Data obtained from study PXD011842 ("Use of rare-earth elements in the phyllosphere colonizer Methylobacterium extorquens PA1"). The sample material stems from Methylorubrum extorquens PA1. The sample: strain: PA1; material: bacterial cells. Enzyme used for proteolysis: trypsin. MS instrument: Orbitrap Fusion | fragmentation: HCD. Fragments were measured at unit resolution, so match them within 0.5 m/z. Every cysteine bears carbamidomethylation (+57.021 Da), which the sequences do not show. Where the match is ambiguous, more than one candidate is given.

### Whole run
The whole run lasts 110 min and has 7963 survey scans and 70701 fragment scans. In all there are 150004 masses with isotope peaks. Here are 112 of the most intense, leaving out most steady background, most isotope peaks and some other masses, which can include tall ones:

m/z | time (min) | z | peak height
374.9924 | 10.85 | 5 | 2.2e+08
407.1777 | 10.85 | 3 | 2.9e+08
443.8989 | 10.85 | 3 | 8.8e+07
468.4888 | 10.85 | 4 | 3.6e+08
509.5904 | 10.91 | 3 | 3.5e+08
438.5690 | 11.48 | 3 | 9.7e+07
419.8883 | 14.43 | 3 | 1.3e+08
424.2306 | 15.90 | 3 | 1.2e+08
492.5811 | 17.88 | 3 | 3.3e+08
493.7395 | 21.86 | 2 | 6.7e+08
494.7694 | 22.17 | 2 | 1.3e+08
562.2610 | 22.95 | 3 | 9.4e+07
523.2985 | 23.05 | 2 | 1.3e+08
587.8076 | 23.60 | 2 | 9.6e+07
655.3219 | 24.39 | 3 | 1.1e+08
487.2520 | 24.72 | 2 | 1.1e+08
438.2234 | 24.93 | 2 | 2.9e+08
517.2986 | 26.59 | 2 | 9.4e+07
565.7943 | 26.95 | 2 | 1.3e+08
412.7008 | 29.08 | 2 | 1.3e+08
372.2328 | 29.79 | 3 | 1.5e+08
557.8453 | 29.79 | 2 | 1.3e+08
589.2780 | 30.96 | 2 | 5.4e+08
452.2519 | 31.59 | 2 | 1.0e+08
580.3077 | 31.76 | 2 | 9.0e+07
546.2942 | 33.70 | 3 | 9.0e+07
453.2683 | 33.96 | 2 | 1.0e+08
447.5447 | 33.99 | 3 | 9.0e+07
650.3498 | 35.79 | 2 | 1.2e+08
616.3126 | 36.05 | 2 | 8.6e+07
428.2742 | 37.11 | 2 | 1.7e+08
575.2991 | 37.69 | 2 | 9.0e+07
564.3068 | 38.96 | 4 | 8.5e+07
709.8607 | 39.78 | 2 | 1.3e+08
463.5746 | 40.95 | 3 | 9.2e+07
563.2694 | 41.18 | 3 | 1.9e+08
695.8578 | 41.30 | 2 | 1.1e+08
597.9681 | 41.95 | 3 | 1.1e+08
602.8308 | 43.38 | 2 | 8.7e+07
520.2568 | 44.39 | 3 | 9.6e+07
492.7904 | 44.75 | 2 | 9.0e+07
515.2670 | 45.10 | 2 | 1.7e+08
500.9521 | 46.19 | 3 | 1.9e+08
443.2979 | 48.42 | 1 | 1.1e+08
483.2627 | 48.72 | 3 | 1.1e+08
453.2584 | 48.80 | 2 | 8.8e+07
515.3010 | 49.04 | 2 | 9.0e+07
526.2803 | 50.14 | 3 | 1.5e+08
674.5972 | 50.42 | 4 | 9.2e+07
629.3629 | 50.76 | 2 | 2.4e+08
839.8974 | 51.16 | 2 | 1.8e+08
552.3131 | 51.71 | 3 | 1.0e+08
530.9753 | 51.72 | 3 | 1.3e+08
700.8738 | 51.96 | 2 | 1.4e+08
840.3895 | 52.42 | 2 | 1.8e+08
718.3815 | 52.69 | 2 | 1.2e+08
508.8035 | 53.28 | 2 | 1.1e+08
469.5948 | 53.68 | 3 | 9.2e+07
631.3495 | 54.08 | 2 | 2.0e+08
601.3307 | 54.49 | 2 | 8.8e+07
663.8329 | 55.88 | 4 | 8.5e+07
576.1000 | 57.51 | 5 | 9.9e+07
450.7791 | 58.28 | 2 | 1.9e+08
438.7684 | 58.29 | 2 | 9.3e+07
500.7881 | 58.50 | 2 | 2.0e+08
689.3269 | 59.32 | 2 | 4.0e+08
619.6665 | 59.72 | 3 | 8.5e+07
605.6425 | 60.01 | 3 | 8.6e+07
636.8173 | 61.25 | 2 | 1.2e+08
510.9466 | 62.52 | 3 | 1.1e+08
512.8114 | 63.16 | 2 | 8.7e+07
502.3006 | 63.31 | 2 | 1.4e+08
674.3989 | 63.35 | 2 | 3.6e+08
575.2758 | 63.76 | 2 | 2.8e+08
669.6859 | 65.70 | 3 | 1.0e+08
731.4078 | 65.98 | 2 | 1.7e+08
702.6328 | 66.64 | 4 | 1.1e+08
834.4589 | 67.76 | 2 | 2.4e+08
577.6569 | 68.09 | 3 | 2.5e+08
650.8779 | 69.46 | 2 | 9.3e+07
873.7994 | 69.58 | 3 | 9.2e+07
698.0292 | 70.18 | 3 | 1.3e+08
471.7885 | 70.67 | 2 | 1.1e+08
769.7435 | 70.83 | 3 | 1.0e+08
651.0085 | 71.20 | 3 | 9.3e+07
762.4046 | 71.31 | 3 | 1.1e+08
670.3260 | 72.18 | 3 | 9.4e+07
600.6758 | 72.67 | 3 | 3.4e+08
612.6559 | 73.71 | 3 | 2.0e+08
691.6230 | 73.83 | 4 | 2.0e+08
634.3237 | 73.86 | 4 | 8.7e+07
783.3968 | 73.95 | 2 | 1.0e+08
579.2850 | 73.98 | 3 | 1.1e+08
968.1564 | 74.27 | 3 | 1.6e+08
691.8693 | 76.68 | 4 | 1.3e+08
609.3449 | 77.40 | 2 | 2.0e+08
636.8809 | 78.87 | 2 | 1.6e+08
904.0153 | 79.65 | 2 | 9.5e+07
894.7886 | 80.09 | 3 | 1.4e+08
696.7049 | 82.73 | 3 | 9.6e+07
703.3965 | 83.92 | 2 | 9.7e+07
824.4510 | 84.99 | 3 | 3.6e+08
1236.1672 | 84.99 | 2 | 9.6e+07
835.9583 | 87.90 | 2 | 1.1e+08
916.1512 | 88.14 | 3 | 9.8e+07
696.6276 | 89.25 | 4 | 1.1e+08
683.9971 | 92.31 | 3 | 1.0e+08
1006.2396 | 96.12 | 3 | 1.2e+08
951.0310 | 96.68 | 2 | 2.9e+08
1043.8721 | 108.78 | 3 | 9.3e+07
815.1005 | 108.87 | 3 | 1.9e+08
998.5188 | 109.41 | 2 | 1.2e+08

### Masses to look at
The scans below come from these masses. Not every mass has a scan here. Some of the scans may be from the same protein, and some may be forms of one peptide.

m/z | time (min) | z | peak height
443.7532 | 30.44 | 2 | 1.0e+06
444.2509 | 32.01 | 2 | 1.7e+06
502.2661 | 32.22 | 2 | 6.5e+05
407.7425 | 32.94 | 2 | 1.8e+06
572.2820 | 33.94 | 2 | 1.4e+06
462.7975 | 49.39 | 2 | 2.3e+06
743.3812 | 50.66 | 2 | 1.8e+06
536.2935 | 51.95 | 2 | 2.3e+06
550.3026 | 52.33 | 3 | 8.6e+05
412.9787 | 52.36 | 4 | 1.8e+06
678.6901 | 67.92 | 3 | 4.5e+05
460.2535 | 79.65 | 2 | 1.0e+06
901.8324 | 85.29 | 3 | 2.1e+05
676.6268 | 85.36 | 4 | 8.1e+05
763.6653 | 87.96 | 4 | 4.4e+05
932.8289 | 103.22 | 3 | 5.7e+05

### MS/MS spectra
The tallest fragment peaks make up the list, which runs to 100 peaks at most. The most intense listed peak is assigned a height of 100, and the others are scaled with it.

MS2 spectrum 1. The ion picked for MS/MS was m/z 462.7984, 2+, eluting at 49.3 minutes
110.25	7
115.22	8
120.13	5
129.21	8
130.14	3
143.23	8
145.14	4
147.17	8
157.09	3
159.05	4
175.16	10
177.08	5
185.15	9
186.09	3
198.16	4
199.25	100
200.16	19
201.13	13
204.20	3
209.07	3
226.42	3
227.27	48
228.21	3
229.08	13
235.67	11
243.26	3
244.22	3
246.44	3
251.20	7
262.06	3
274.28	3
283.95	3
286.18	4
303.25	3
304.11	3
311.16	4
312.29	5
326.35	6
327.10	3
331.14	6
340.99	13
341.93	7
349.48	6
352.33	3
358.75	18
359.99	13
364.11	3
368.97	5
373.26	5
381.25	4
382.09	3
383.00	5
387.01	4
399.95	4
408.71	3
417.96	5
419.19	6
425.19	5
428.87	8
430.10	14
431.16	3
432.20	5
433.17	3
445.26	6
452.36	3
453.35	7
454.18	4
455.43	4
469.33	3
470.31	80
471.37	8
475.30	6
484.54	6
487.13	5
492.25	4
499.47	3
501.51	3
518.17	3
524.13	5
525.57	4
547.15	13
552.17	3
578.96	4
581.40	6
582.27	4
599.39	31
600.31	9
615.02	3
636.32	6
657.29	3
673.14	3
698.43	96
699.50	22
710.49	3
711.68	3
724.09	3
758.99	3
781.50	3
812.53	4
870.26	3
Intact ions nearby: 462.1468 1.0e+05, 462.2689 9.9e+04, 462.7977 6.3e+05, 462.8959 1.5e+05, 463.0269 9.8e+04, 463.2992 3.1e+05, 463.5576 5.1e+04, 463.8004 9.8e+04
Match: LLVEPVVR, 0.99
Protein: Probable nicotinate-nucleotide pyrophosphorylase [carboxylating] (KEC54_14915, A0AAX3WCG0, Methylorubrum extorquens)
Marked peaks: 175.16 y1 | 199.25 a2 | 227.27 b2 | 235.67 y4^2 | 274.28 y2 | 326.35 b3 | 340.99 y6-18^2 | 373.26 y3 | 453.35 y4-17 | 470.31 y4 | 471.37 y4 iso1 | 581.40 y5-18 | 599.39 y5 | 600.31 y5 iso1 | 698.43 y6 | 699.50 y6 iso1

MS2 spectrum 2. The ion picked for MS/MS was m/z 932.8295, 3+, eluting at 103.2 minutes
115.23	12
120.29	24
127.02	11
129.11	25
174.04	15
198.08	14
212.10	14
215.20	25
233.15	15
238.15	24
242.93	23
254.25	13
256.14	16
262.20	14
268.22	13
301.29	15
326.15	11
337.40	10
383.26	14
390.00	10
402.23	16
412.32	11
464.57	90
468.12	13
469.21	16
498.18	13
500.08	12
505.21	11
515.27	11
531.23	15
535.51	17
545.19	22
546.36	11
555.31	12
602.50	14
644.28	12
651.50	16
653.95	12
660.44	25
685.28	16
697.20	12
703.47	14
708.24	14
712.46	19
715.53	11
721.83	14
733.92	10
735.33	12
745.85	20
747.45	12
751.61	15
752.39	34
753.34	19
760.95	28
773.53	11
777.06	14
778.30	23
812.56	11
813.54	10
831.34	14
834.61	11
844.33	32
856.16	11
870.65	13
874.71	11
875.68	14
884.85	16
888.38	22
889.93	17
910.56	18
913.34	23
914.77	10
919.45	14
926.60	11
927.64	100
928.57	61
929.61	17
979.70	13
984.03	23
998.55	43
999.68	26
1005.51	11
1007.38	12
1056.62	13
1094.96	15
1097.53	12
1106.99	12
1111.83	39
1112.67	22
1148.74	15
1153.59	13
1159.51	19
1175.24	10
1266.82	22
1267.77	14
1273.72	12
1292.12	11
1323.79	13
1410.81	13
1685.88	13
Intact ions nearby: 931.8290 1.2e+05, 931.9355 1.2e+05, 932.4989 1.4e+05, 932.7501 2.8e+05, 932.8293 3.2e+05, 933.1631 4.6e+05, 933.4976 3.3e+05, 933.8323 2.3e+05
Match: DGQLTFILAHGIGQSFIAPGIDAAEVR, 0.99
Protein: 3-dehydroquinate synthase (aroB, A0A1S1P817, Methylorubrum extorquens)
Marked peaks: 120.29 Imm-F | 301.29 b3 | 464.57 y9^2 | 500.08 y10^2 | 515.27 b5 | 660.44 y6 | 773.53 y7 | 812.56 y8-18 | 870.65 b8-18 | 910.56 y9-17 or y18-18^2 | 919.45 y18^2 | 927.64 y9 | 928.57 y9 iso1 | 984.03 b19^2 | 998.55 y10 | 999.68 y10 iso1 | 1111.83 y11 | 1112.67 y11 iso1 | 1266.82 b12 | 1267.77 b12 iso1 | 1323.79 b13 | 1685.88 b16

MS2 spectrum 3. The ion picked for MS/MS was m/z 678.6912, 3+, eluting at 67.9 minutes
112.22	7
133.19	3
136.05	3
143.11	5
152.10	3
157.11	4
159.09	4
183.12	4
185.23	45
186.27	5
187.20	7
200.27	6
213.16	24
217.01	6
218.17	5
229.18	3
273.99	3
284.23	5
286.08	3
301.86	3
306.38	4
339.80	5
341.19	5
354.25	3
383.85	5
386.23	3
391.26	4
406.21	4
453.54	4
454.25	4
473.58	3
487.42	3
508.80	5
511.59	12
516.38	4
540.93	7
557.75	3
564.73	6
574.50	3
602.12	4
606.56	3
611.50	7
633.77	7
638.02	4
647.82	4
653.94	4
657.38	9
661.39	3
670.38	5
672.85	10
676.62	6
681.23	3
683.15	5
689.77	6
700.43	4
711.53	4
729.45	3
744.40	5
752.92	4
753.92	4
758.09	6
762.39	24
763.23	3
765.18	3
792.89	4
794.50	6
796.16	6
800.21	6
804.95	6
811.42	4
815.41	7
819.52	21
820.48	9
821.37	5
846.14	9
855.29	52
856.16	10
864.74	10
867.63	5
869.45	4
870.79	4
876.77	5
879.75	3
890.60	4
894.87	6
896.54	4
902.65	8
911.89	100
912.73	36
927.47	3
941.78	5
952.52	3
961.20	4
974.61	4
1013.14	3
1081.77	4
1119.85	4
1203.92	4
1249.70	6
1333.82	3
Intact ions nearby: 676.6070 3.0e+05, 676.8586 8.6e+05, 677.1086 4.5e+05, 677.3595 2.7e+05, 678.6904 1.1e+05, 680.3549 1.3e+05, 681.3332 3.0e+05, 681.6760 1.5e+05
Match: LVLADTATLDTLSEREMR, 0.98
Protein: 3-dehydroquinate synthase (aroB, A0A1S1P817, Methylorubrum extorquens)
Marked peaks: 185.23 a2 | 213.16 b2 | 511.59 y8^2 | 672.85 parent-18^3 | 711.53 y12^2 | 819.52 y14^2 | 846.14 y15-18^2 | 855.29 y15^2 | 864.74 b16^2 | 911.89 y16^2 | 1249.70 y10

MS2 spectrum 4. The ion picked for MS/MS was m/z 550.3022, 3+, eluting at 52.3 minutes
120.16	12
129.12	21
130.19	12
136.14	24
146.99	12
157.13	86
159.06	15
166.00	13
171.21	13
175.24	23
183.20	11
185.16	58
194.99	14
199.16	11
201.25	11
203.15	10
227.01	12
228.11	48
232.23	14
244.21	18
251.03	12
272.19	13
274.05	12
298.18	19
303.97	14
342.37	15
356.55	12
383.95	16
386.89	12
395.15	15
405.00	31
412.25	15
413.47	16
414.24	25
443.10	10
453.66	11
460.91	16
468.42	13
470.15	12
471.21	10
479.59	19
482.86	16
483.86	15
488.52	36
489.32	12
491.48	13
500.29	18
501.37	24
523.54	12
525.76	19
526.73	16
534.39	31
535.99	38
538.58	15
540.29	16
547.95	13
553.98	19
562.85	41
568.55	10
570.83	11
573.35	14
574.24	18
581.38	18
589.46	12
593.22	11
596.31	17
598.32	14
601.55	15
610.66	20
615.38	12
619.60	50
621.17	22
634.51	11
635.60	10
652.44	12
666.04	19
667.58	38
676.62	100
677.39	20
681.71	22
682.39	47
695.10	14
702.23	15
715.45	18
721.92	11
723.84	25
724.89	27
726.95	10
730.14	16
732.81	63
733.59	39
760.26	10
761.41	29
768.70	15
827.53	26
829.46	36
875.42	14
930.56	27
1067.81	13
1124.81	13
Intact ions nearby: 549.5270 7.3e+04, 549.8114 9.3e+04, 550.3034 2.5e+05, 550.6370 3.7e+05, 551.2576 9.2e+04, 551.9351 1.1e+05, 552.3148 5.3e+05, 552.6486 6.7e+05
Match: ALLNLGHTFGHALER, 0.99
Protein: 3-dehydroquinate synthase (aroB, A0A1S1P817, Methylorubrum extorquens)
Marked peaks: 120.16 Imm-F | 157.13 y1-18 or a2 | 175.24 y1 | 185.16 b2 | 298.18 b3 | 412.25 b4 | 488.52 y4 | 534.39 y9^2 | 562.85 y10^2 | 581.38 b11^2 | 619.60 y11^2 | 667.58 y12-18^2 | 676.62 y12^2 | 682.39 y6 | 732.81 y13^2 | 829.46 y7 | 930.56 y8

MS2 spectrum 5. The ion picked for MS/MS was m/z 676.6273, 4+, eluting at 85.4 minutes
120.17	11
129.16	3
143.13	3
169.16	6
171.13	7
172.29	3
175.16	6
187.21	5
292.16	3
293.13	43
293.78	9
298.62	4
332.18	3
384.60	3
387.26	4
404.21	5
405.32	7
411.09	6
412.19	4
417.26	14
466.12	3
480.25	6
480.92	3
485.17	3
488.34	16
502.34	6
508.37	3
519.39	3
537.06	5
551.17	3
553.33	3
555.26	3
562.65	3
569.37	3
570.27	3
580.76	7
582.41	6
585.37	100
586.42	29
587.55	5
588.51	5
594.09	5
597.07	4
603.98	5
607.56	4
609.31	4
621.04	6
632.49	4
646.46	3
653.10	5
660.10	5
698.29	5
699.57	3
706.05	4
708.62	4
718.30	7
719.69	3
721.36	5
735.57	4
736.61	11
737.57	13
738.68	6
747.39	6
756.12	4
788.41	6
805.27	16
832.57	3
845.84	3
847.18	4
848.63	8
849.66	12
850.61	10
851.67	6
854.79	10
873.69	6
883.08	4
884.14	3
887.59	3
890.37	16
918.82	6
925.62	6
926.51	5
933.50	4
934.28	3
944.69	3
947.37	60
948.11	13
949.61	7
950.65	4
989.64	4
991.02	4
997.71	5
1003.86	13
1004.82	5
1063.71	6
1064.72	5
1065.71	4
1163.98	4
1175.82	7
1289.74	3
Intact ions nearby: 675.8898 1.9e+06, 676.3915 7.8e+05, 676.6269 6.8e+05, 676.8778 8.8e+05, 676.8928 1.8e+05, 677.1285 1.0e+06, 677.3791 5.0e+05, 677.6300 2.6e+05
Match: FGLDDAVLIKDNHVAVAGGIIPAIER, 0.99
Protein: Probable nicotinate-nucleotide pyrophosphorylase [carboxylating] (KEC54_14915, A0AAX3WCG0, Methylorubrum extorquens)
Marked peaks: 120.17 Imm-F | 175.16 y1 | 293.13 y5^2 | 417.26 y3 | 488.34 y4 | 585.37 y5 | 586.42 y5 iso1 | 698.29 y6 | 718.30 b7 | 805.27 b15^2 | 854.79 b16^2 | 890.37 b17^2 | 925.62 y9 | 947.37 b19^2 | 1003.86 b20^2

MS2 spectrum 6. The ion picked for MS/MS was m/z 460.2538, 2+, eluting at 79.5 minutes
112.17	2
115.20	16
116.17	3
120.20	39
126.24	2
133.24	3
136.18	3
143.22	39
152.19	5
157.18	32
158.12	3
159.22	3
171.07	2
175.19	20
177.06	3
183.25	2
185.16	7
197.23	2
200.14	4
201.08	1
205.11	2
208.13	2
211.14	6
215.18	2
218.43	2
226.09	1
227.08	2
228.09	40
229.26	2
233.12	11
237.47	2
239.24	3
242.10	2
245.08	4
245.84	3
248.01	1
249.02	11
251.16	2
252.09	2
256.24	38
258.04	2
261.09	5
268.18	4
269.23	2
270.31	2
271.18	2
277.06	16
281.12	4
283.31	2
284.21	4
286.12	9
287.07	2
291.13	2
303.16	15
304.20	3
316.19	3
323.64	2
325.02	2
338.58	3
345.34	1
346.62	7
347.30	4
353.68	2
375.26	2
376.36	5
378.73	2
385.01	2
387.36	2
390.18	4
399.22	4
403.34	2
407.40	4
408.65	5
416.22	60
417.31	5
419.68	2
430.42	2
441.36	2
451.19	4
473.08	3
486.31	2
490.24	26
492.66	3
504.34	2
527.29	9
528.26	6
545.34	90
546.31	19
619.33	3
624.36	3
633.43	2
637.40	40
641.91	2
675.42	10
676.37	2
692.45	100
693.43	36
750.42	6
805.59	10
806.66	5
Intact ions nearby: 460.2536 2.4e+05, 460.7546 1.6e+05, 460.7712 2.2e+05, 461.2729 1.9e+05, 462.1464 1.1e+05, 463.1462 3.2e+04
Match: AGVFEAGLR, 0.98
Protein: Uncharacterized protein (Mchl_5563, B7L391, Methylorubrum extorquens)
Marked peaks: 120.20 Imm-F | 157.18 y1-18 | 175.19 y1 | 200.14 a3 | 228.09 b3 | 270.31 y2-18 | 375.26 b4 | 399.22 y4-17 | 416.22 y4 | 417.31 y4 iso1 | 504.34 b5 | 527.29 y5-18 | 545.34 y5 | 546.31 y5 iso1 | 675.42 y6-17 | 676.37 y6-17 iso1 | 692.45 y6 | 693.43 y6 iso1

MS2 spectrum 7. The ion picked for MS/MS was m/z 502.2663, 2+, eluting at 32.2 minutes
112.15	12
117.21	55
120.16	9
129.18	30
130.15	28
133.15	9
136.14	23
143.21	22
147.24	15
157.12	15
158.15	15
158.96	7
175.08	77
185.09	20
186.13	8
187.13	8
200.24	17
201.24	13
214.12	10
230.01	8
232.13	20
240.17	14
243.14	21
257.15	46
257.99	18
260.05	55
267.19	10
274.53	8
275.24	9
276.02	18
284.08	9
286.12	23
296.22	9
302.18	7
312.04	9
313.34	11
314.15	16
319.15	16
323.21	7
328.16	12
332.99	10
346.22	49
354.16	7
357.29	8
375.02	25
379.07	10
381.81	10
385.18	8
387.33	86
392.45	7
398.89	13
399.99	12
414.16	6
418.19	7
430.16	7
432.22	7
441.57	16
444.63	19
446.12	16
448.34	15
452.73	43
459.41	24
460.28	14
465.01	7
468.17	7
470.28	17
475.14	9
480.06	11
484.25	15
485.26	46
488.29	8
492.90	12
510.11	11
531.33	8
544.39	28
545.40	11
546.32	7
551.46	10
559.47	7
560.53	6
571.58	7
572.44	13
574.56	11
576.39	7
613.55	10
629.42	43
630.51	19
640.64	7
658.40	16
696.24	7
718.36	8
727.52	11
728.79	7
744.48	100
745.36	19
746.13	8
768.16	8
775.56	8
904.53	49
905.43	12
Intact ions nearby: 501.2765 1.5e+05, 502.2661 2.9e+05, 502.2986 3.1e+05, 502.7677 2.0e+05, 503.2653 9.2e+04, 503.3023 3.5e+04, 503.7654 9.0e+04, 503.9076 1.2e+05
Match: VCDGLLAQK, 0.99
Protein: 3-dehydroquinate synthase (aroB, A0A1S1P817, Methylorubrum extorquens)
Marked peaks: 147.24 y1 | 232.13 a2 | 257.15 y2-18 | 260.05 b2 | 275.24 y2 | 328.16 y3-18 | 346.22 y3 | 357.29 b3-18 | 375.02 b3 | 414.16 b4-18 | 432.22 b4 | 452.73 y8^2 | 459.41 y4 | 572.44 y5 | 629.42 y6 | 630.51 y6 iso1 | 658.40 b6 | 744.48 y7 | 745.36 y7 iso1 | 904.53 y8 | 905.43 y8 iso1

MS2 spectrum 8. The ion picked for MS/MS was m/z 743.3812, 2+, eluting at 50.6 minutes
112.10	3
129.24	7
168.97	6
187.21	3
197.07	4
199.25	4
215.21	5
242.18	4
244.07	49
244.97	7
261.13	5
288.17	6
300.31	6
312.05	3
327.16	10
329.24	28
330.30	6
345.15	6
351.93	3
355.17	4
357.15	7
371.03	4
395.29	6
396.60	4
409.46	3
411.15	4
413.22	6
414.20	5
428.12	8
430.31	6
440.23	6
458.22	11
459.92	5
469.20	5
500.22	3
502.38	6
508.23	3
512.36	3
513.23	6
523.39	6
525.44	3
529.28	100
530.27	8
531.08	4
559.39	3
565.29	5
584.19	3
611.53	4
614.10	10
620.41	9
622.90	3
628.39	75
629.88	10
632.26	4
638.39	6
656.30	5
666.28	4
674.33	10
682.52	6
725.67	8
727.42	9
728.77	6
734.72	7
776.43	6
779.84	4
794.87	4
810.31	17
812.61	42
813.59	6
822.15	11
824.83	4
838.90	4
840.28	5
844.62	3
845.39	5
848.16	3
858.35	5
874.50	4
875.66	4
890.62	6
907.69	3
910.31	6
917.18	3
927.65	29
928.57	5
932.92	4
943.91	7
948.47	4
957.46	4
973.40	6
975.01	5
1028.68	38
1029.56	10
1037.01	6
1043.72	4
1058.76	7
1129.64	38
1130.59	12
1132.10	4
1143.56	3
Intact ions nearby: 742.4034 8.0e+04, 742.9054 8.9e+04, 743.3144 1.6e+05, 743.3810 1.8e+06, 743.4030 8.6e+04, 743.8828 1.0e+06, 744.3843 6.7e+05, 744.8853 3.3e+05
Match: AGDITTDAIVPAGER, 0.99
Protein: Probable nicotinate-nucleotide pyrophosphorylase [carboxylating] (KEC54_14915, A0AAX3WCG0, Methylorubrum extorquens)
Marked peaks: 129.24 b2 | 244.07 b3 | 329.24 a4 | 357.15 b4 | 430.31 a5 | 440.23 b5-18 | 458.22 b5 | 529.28 y5 | 530.27 y5 iso1 | 559.39 b6 | 628.39 y6 | 656.30 b7-18 | 674.33 b7 | 727.42 b8-18 | 812.61 y8 | 813.59 y8 iso1 | 858.35 b9 | 927.65 y9 | 928.57 y9 iso1 | 957.46 b10 | 1028.68 y10 | 1029.56 y10 iso1 | 1129.64 y11 | 1130.59 y11 iso1

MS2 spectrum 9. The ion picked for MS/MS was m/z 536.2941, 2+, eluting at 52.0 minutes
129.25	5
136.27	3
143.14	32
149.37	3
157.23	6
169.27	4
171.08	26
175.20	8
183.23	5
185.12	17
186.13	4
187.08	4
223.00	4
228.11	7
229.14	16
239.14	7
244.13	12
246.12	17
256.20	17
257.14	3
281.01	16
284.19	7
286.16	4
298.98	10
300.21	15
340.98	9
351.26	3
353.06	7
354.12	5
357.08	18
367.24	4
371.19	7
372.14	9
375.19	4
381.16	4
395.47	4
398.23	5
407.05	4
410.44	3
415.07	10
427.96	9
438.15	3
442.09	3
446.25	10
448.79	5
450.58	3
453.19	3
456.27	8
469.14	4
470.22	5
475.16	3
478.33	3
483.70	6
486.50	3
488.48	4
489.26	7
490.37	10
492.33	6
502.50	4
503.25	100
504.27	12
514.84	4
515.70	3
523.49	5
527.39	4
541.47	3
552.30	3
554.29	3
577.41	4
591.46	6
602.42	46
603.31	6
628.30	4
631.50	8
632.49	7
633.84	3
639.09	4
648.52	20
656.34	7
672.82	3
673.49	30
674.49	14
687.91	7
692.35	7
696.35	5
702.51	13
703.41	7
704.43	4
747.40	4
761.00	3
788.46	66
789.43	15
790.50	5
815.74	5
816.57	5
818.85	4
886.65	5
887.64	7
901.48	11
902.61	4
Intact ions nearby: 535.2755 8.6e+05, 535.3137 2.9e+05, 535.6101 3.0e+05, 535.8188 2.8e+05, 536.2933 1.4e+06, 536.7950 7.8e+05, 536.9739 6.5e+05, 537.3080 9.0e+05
Match: GLIDAVGAEAR, 0.99
Protein: 3-dehydroquinate synthase (aroB, A0A1S1P817, Methylorubrum extorquens)
Marked peaks: 143.14 a2 | 171.08 b2 | 175.20 y1 | 228.11 y2-18 | 229.14 y2-17 | 246.12 y2 | 256.20 a3 | 284.19 b3 | 375.19 y3 | 381.16 b4-18 | 446.25 y4 | 470.22 b5 | 503.25 y5 | 504.27 y5 iso1 | 602.42 y6 | 603.31 y6 iso1 | 656.34 y7-17 | 673.49 y7 | 674.49 y7 iso1 | 788.46 y8 | 789.43 y8 iso1 | 901.48 y9 | 902.61 y9 iso1

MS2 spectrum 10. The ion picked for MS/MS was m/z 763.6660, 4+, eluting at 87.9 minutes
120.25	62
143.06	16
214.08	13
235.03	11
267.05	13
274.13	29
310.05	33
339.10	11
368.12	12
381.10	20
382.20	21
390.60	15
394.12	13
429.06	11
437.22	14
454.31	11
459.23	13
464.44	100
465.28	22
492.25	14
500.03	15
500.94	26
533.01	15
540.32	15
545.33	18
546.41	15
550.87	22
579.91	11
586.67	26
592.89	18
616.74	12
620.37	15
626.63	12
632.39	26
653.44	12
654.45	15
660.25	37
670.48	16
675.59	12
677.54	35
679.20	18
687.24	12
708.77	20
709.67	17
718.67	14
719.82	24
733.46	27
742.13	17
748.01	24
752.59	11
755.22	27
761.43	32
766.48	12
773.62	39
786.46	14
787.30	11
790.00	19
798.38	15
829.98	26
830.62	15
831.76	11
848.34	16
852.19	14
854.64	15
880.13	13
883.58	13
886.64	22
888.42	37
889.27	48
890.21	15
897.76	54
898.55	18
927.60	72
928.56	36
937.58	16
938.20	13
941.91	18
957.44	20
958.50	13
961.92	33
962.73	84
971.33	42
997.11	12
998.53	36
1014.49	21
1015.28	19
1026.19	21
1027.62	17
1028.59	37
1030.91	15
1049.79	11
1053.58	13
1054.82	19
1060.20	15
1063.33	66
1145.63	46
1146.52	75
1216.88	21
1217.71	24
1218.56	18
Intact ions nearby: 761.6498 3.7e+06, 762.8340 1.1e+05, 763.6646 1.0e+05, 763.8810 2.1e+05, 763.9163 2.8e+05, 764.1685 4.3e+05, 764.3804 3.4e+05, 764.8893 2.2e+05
Against scan 2, the neutral mass is about 255.17 Da heavier. Recurring here: scan 2's y6, y7, y9, y9^2 and y10.
Match: VRDGQLTFILAHGIGQSFIAPGIDAAEVR, 0.99
Protein: 3-dehydroquinate synthase (aroB, A0A1S1P817, Methylorubrum extorquens)
Marked peaks: 120.25 Imm-F | 274.13 y2 | 459.23 b8^2 | 464.44 y9^2 | 545.33 y5 | 660.25 y6 | 761.43 b14^2 | 773.62 y7 | 790.00 b15^2 | 897.76 b17^2 | 927.60 y9 | 928.56 y9 iso1 | 971.33 b18^2 | 998.53 y10 | 1027.62 b19^2 | 1063.33 b20^2

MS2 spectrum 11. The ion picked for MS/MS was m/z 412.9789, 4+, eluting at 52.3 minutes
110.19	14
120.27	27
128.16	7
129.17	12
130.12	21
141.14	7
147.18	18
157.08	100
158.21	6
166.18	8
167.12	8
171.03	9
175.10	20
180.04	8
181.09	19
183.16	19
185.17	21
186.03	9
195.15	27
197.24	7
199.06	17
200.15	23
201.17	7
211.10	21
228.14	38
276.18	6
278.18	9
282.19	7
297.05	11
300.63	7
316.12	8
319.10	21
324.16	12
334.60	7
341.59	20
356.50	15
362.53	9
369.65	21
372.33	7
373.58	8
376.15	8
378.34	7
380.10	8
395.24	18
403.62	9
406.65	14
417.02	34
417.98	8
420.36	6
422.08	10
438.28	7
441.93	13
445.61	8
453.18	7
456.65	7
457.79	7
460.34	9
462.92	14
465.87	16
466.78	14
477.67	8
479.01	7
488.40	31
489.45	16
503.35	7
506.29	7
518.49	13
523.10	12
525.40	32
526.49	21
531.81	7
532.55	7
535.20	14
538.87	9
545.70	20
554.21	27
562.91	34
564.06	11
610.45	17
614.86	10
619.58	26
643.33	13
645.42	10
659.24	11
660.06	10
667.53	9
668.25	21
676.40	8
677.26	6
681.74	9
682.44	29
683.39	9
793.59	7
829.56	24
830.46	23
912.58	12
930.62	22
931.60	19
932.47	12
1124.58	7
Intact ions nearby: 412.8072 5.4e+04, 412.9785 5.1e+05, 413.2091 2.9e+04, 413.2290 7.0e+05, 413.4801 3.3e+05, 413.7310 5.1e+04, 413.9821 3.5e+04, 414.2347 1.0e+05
Same neutral mass as scan 4, in a different charge state and at about the same time. Shared peaks include that scan's y1, y4, y6, y7, y8, y10^2, y11^2 and y12^2.
Match: ALLNLGHTFGHALER, 0.99
Protein: 3-dehydroquinate synthase (aroB, A0A1S1P817, Methylorubrum extorquens)
Marked peaks: 110.19 Imm-H | 120.27 Imm-F | 157.08 a2 or y1-18 | 167.12 b2-18 | 175.10 y1 | 185.17 b2 | 395.24 b4-17 | 417.02 y3 | 417.98 y3 iso1 | 465.87 y8^2 | 488.40 y4 | 525.40 b5 | 562.91 y10^2 | 619.58 y11^2 | 676.40 y12^2 | 682.44 y6 | 683.39 y6 iso1 | 829.56 y7 | 930.62 y8 | 1124.58 y10

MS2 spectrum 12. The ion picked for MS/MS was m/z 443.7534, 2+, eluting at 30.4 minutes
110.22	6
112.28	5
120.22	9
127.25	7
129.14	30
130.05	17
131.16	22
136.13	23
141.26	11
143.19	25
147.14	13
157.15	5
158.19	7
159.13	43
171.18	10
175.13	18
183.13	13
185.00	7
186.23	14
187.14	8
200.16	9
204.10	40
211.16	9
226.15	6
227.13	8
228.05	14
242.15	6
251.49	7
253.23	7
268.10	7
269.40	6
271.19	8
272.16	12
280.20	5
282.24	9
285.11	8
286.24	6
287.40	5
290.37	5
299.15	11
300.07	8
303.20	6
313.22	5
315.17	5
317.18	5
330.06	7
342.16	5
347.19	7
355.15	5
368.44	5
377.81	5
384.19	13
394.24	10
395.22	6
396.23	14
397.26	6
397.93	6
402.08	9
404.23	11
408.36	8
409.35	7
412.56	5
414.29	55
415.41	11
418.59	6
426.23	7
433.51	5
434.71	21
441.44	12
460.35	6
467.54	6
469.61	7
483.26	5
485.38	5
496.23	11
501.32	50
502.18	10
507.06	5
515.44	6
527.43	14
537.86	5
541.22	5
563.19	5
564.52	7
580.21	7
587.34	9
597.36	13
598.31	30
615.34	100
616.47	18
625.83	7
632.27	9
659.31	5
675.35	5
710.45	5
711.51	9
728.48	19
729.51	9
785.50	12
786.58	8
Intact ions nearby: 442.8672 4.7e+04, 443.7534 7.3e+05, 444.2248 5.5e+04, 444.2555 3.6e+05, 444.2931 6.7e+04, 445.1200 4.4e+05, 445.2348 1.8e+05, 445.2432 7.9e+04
Match: TGINSPLGK, 0.99
Protein: 3-dehydroquinate synthase (aroB, A0A1S1P817, Methylorubrum extorquens)
Marked peaks: 129.14 y1-18 | 131.16 a2 | 147.14 y1 | 159.13 b2 | 186.23 y2-18 | 204.10 y2 | 272.16 b3 | 299.15 y3-18 or y6-18^2 | 317.18 y3 | 414.29 y4 | 415.41 y4 iso1 | 434.71 parent-18^2 | 501.32 y5 | 502.18 y5 iso1 | 597.36 y6-18 | 598.31 y6-17 | 615.34 y6 | 616.47 y6 iso1 | 710.45 y7-18 | 728.48 y7 | 729.51 y7 iso1 | 785.50 y8

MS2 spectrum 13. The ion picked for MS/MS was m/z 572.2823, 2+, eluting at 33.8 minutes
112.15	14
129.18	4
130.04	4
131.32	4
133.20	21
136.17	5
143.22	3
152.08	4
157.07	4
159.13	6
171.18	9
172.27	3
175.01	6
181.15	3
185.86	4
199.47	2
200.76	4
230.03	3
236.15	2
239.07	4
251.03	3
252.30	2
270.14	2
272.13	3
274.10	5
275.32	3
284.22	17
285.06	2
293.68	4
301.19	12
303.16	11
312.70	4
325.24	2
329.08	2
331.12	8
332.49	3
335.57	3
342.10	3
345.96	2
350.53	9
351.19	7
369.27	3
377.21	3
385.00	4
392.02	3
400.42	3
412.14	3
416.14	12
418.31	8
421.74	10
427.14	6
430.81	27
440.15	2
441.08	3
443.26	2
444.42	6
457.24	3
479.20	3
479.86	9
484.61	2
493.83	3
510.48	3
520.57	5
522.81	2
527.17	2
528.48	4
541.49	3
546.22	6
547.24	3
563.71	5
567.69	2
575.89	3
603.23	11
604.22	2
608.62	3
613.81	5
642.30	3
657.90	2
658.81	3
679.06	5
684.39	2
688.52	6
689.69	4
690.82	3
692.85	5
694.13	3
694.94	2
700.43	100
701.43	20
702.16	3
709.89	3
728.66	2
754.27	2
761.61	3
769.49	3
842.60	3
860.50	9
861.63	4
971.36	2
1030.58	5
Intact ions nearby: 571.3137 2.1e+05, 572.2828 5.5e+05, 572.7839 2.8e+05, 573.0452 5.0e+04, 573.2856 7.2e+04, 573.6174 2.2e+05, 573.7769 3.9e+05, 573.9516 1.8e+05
Match: LGLCPGQDAGR, 0.99
Protein: 3-dehydroquinate synthase (aroB, A0A1S1P817, Methylorubrum extorquens)
Marked peaks: 143.22 a2 | 171.18 b2 | 175.01 y1 | 284.22 b3 | 303.16 y3 | 350.53 y7^2 | 416.14 a4 | 418.31 y4 | 421.74 y8-18^2 | 430.81 y8^2 | 546.22 y5 | 603.23 y6 | 604.22 y6 iso1 | 700.43 y7 | 701.43 y7 iso1 | 860.50 y8 | 861.63 y8 iso1 | 1030.58 y10

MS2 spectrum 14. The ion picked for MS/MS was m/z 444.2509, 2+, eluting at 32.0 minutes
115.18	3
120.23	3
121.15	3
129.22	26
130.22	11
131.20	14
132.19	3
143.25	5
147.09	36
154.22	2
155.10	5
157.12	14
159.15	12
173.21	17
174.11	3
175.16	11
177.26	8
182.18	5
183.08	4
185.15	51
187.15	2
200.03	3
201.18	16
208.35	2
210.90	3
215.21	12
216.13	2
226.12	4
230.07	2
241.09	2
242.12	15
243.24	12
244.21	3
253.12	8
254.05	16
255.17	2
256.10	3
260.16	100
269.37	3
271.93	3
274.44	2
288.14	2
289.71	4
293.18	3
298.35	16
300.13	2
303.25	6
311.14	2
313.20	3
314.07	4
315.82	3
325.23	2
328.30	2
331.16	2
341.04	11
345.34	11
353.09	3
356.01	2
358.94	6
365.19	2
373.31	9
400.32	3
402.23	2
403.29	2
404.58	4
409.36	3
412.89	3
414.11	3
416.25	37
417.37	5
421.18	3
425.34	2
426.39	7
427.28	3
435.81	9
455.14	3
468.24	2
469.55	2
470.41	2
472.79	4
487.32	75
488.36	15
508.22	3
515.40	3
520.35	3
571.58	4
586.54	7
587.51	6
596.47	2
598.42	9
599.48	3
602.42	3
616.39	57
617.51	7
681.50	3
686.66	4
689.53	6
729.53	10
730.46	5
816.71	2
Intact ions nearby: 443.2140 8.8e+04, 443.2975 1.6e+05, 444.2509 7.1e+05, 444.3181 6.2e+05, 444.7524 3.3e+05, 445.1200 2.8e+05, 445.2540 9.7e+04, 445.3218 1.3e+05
Match: ASLEAAGLR, 0.99
Protein: 3-dehydroquinate synthase (aroB, A0A1S1P817, Methylorubrum extorquens)
Marked peaks: 131.20 a2 | 157.12 y1-18 | 159.15 b2 | 175.16 y1 | 254.05 b3-18 | 345.34 y3 | 416.25 y4 | 417.37 y4 iso1 | 487.32 y5 | 488.36 y5 iso1 | 598.42 y6-18 | 599.48 y6-18 iso1 | 616.39 y6 | 617.51 y6 iso1 | 729.53 y7 | 730.46 y7 iso1

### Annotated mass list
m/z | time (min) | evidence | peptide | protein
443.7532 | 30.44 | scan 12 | TGINSPLGK | aroB
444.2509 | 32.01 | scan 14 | ASLEAAGLR | aroB
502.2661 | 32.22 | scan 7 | VCDGLLAQK | aroB
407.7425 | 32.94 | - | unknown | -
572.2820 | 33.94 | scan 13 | LGLCPGQDAGR | aroB
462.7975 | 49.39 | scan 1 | LLVEPVVR | Probable nicotinate-nucleotide pyrophosphorylase [carboxylating] (A0AAX3WCG0)
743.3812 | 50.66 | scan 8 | AGDITTDAIVPAGER | Probable nicotinate-nucleotide pyrophosphorylase [carboxylating] (A0AAX3WCG0)
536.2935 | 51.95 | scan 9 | GLIDAVGAEAR | aroB
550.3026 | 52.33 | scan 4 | ALLNLGHTFGHALER | aroB
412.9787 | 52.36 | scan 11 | ALLNLGHTFGHALER | aroB
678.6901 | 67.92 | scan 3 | LVLADTATLDTLSEREMR | aroB
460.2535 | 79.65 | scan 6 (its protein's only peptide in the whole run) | AGVFEAGLR | Uncharacterized protein (B7L391) (rests on one peptide)
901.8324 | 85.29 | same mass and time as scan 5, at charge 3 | FGLDDAVLIKDNHVAVAGGIIPAIER | Probable nicotinate-nucleotide pyrophosphorylase [carboxylating] (A0AAX3WCG0)
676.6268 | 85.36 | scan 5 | FGLDDAVLIKDNHVAVAGGIIPAIER | Probable nicotinate-nucleotide pyrophosphorylase [carboxylating] (A0AAX3WCG0)
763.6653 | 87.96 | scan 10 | VRDGQLTFILAHGIGQSFIAPGIDAAEVR | aroB
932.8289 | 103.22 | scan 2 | DGQLTFILAHGIGQSFIAPGIDAAEVR | aroB

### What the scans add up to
- Scans 1, 5 and 8: 3 peptides of Probable nicotinate-nucleotide pyrophosphorylase [carboxylating] (KEC54_14915, A0AAX3WCG0, Methylorubrum extorquens). These scans cover residues 12-19, 29-43 and 165-190 of its 286 residues.
- Scans 2, 3, 4, 7, 9, 10, 11, 12, 13 and 14: 9 peptides of 3-dehydroquinate synthase (aroB, A0A1S1P817, Methylorubrum extorquens). These scans cover residues 25-35, 60-68, 89-97, 148-156, 167-184, 245-259, 288-298 and 335-363 of its 372 residues.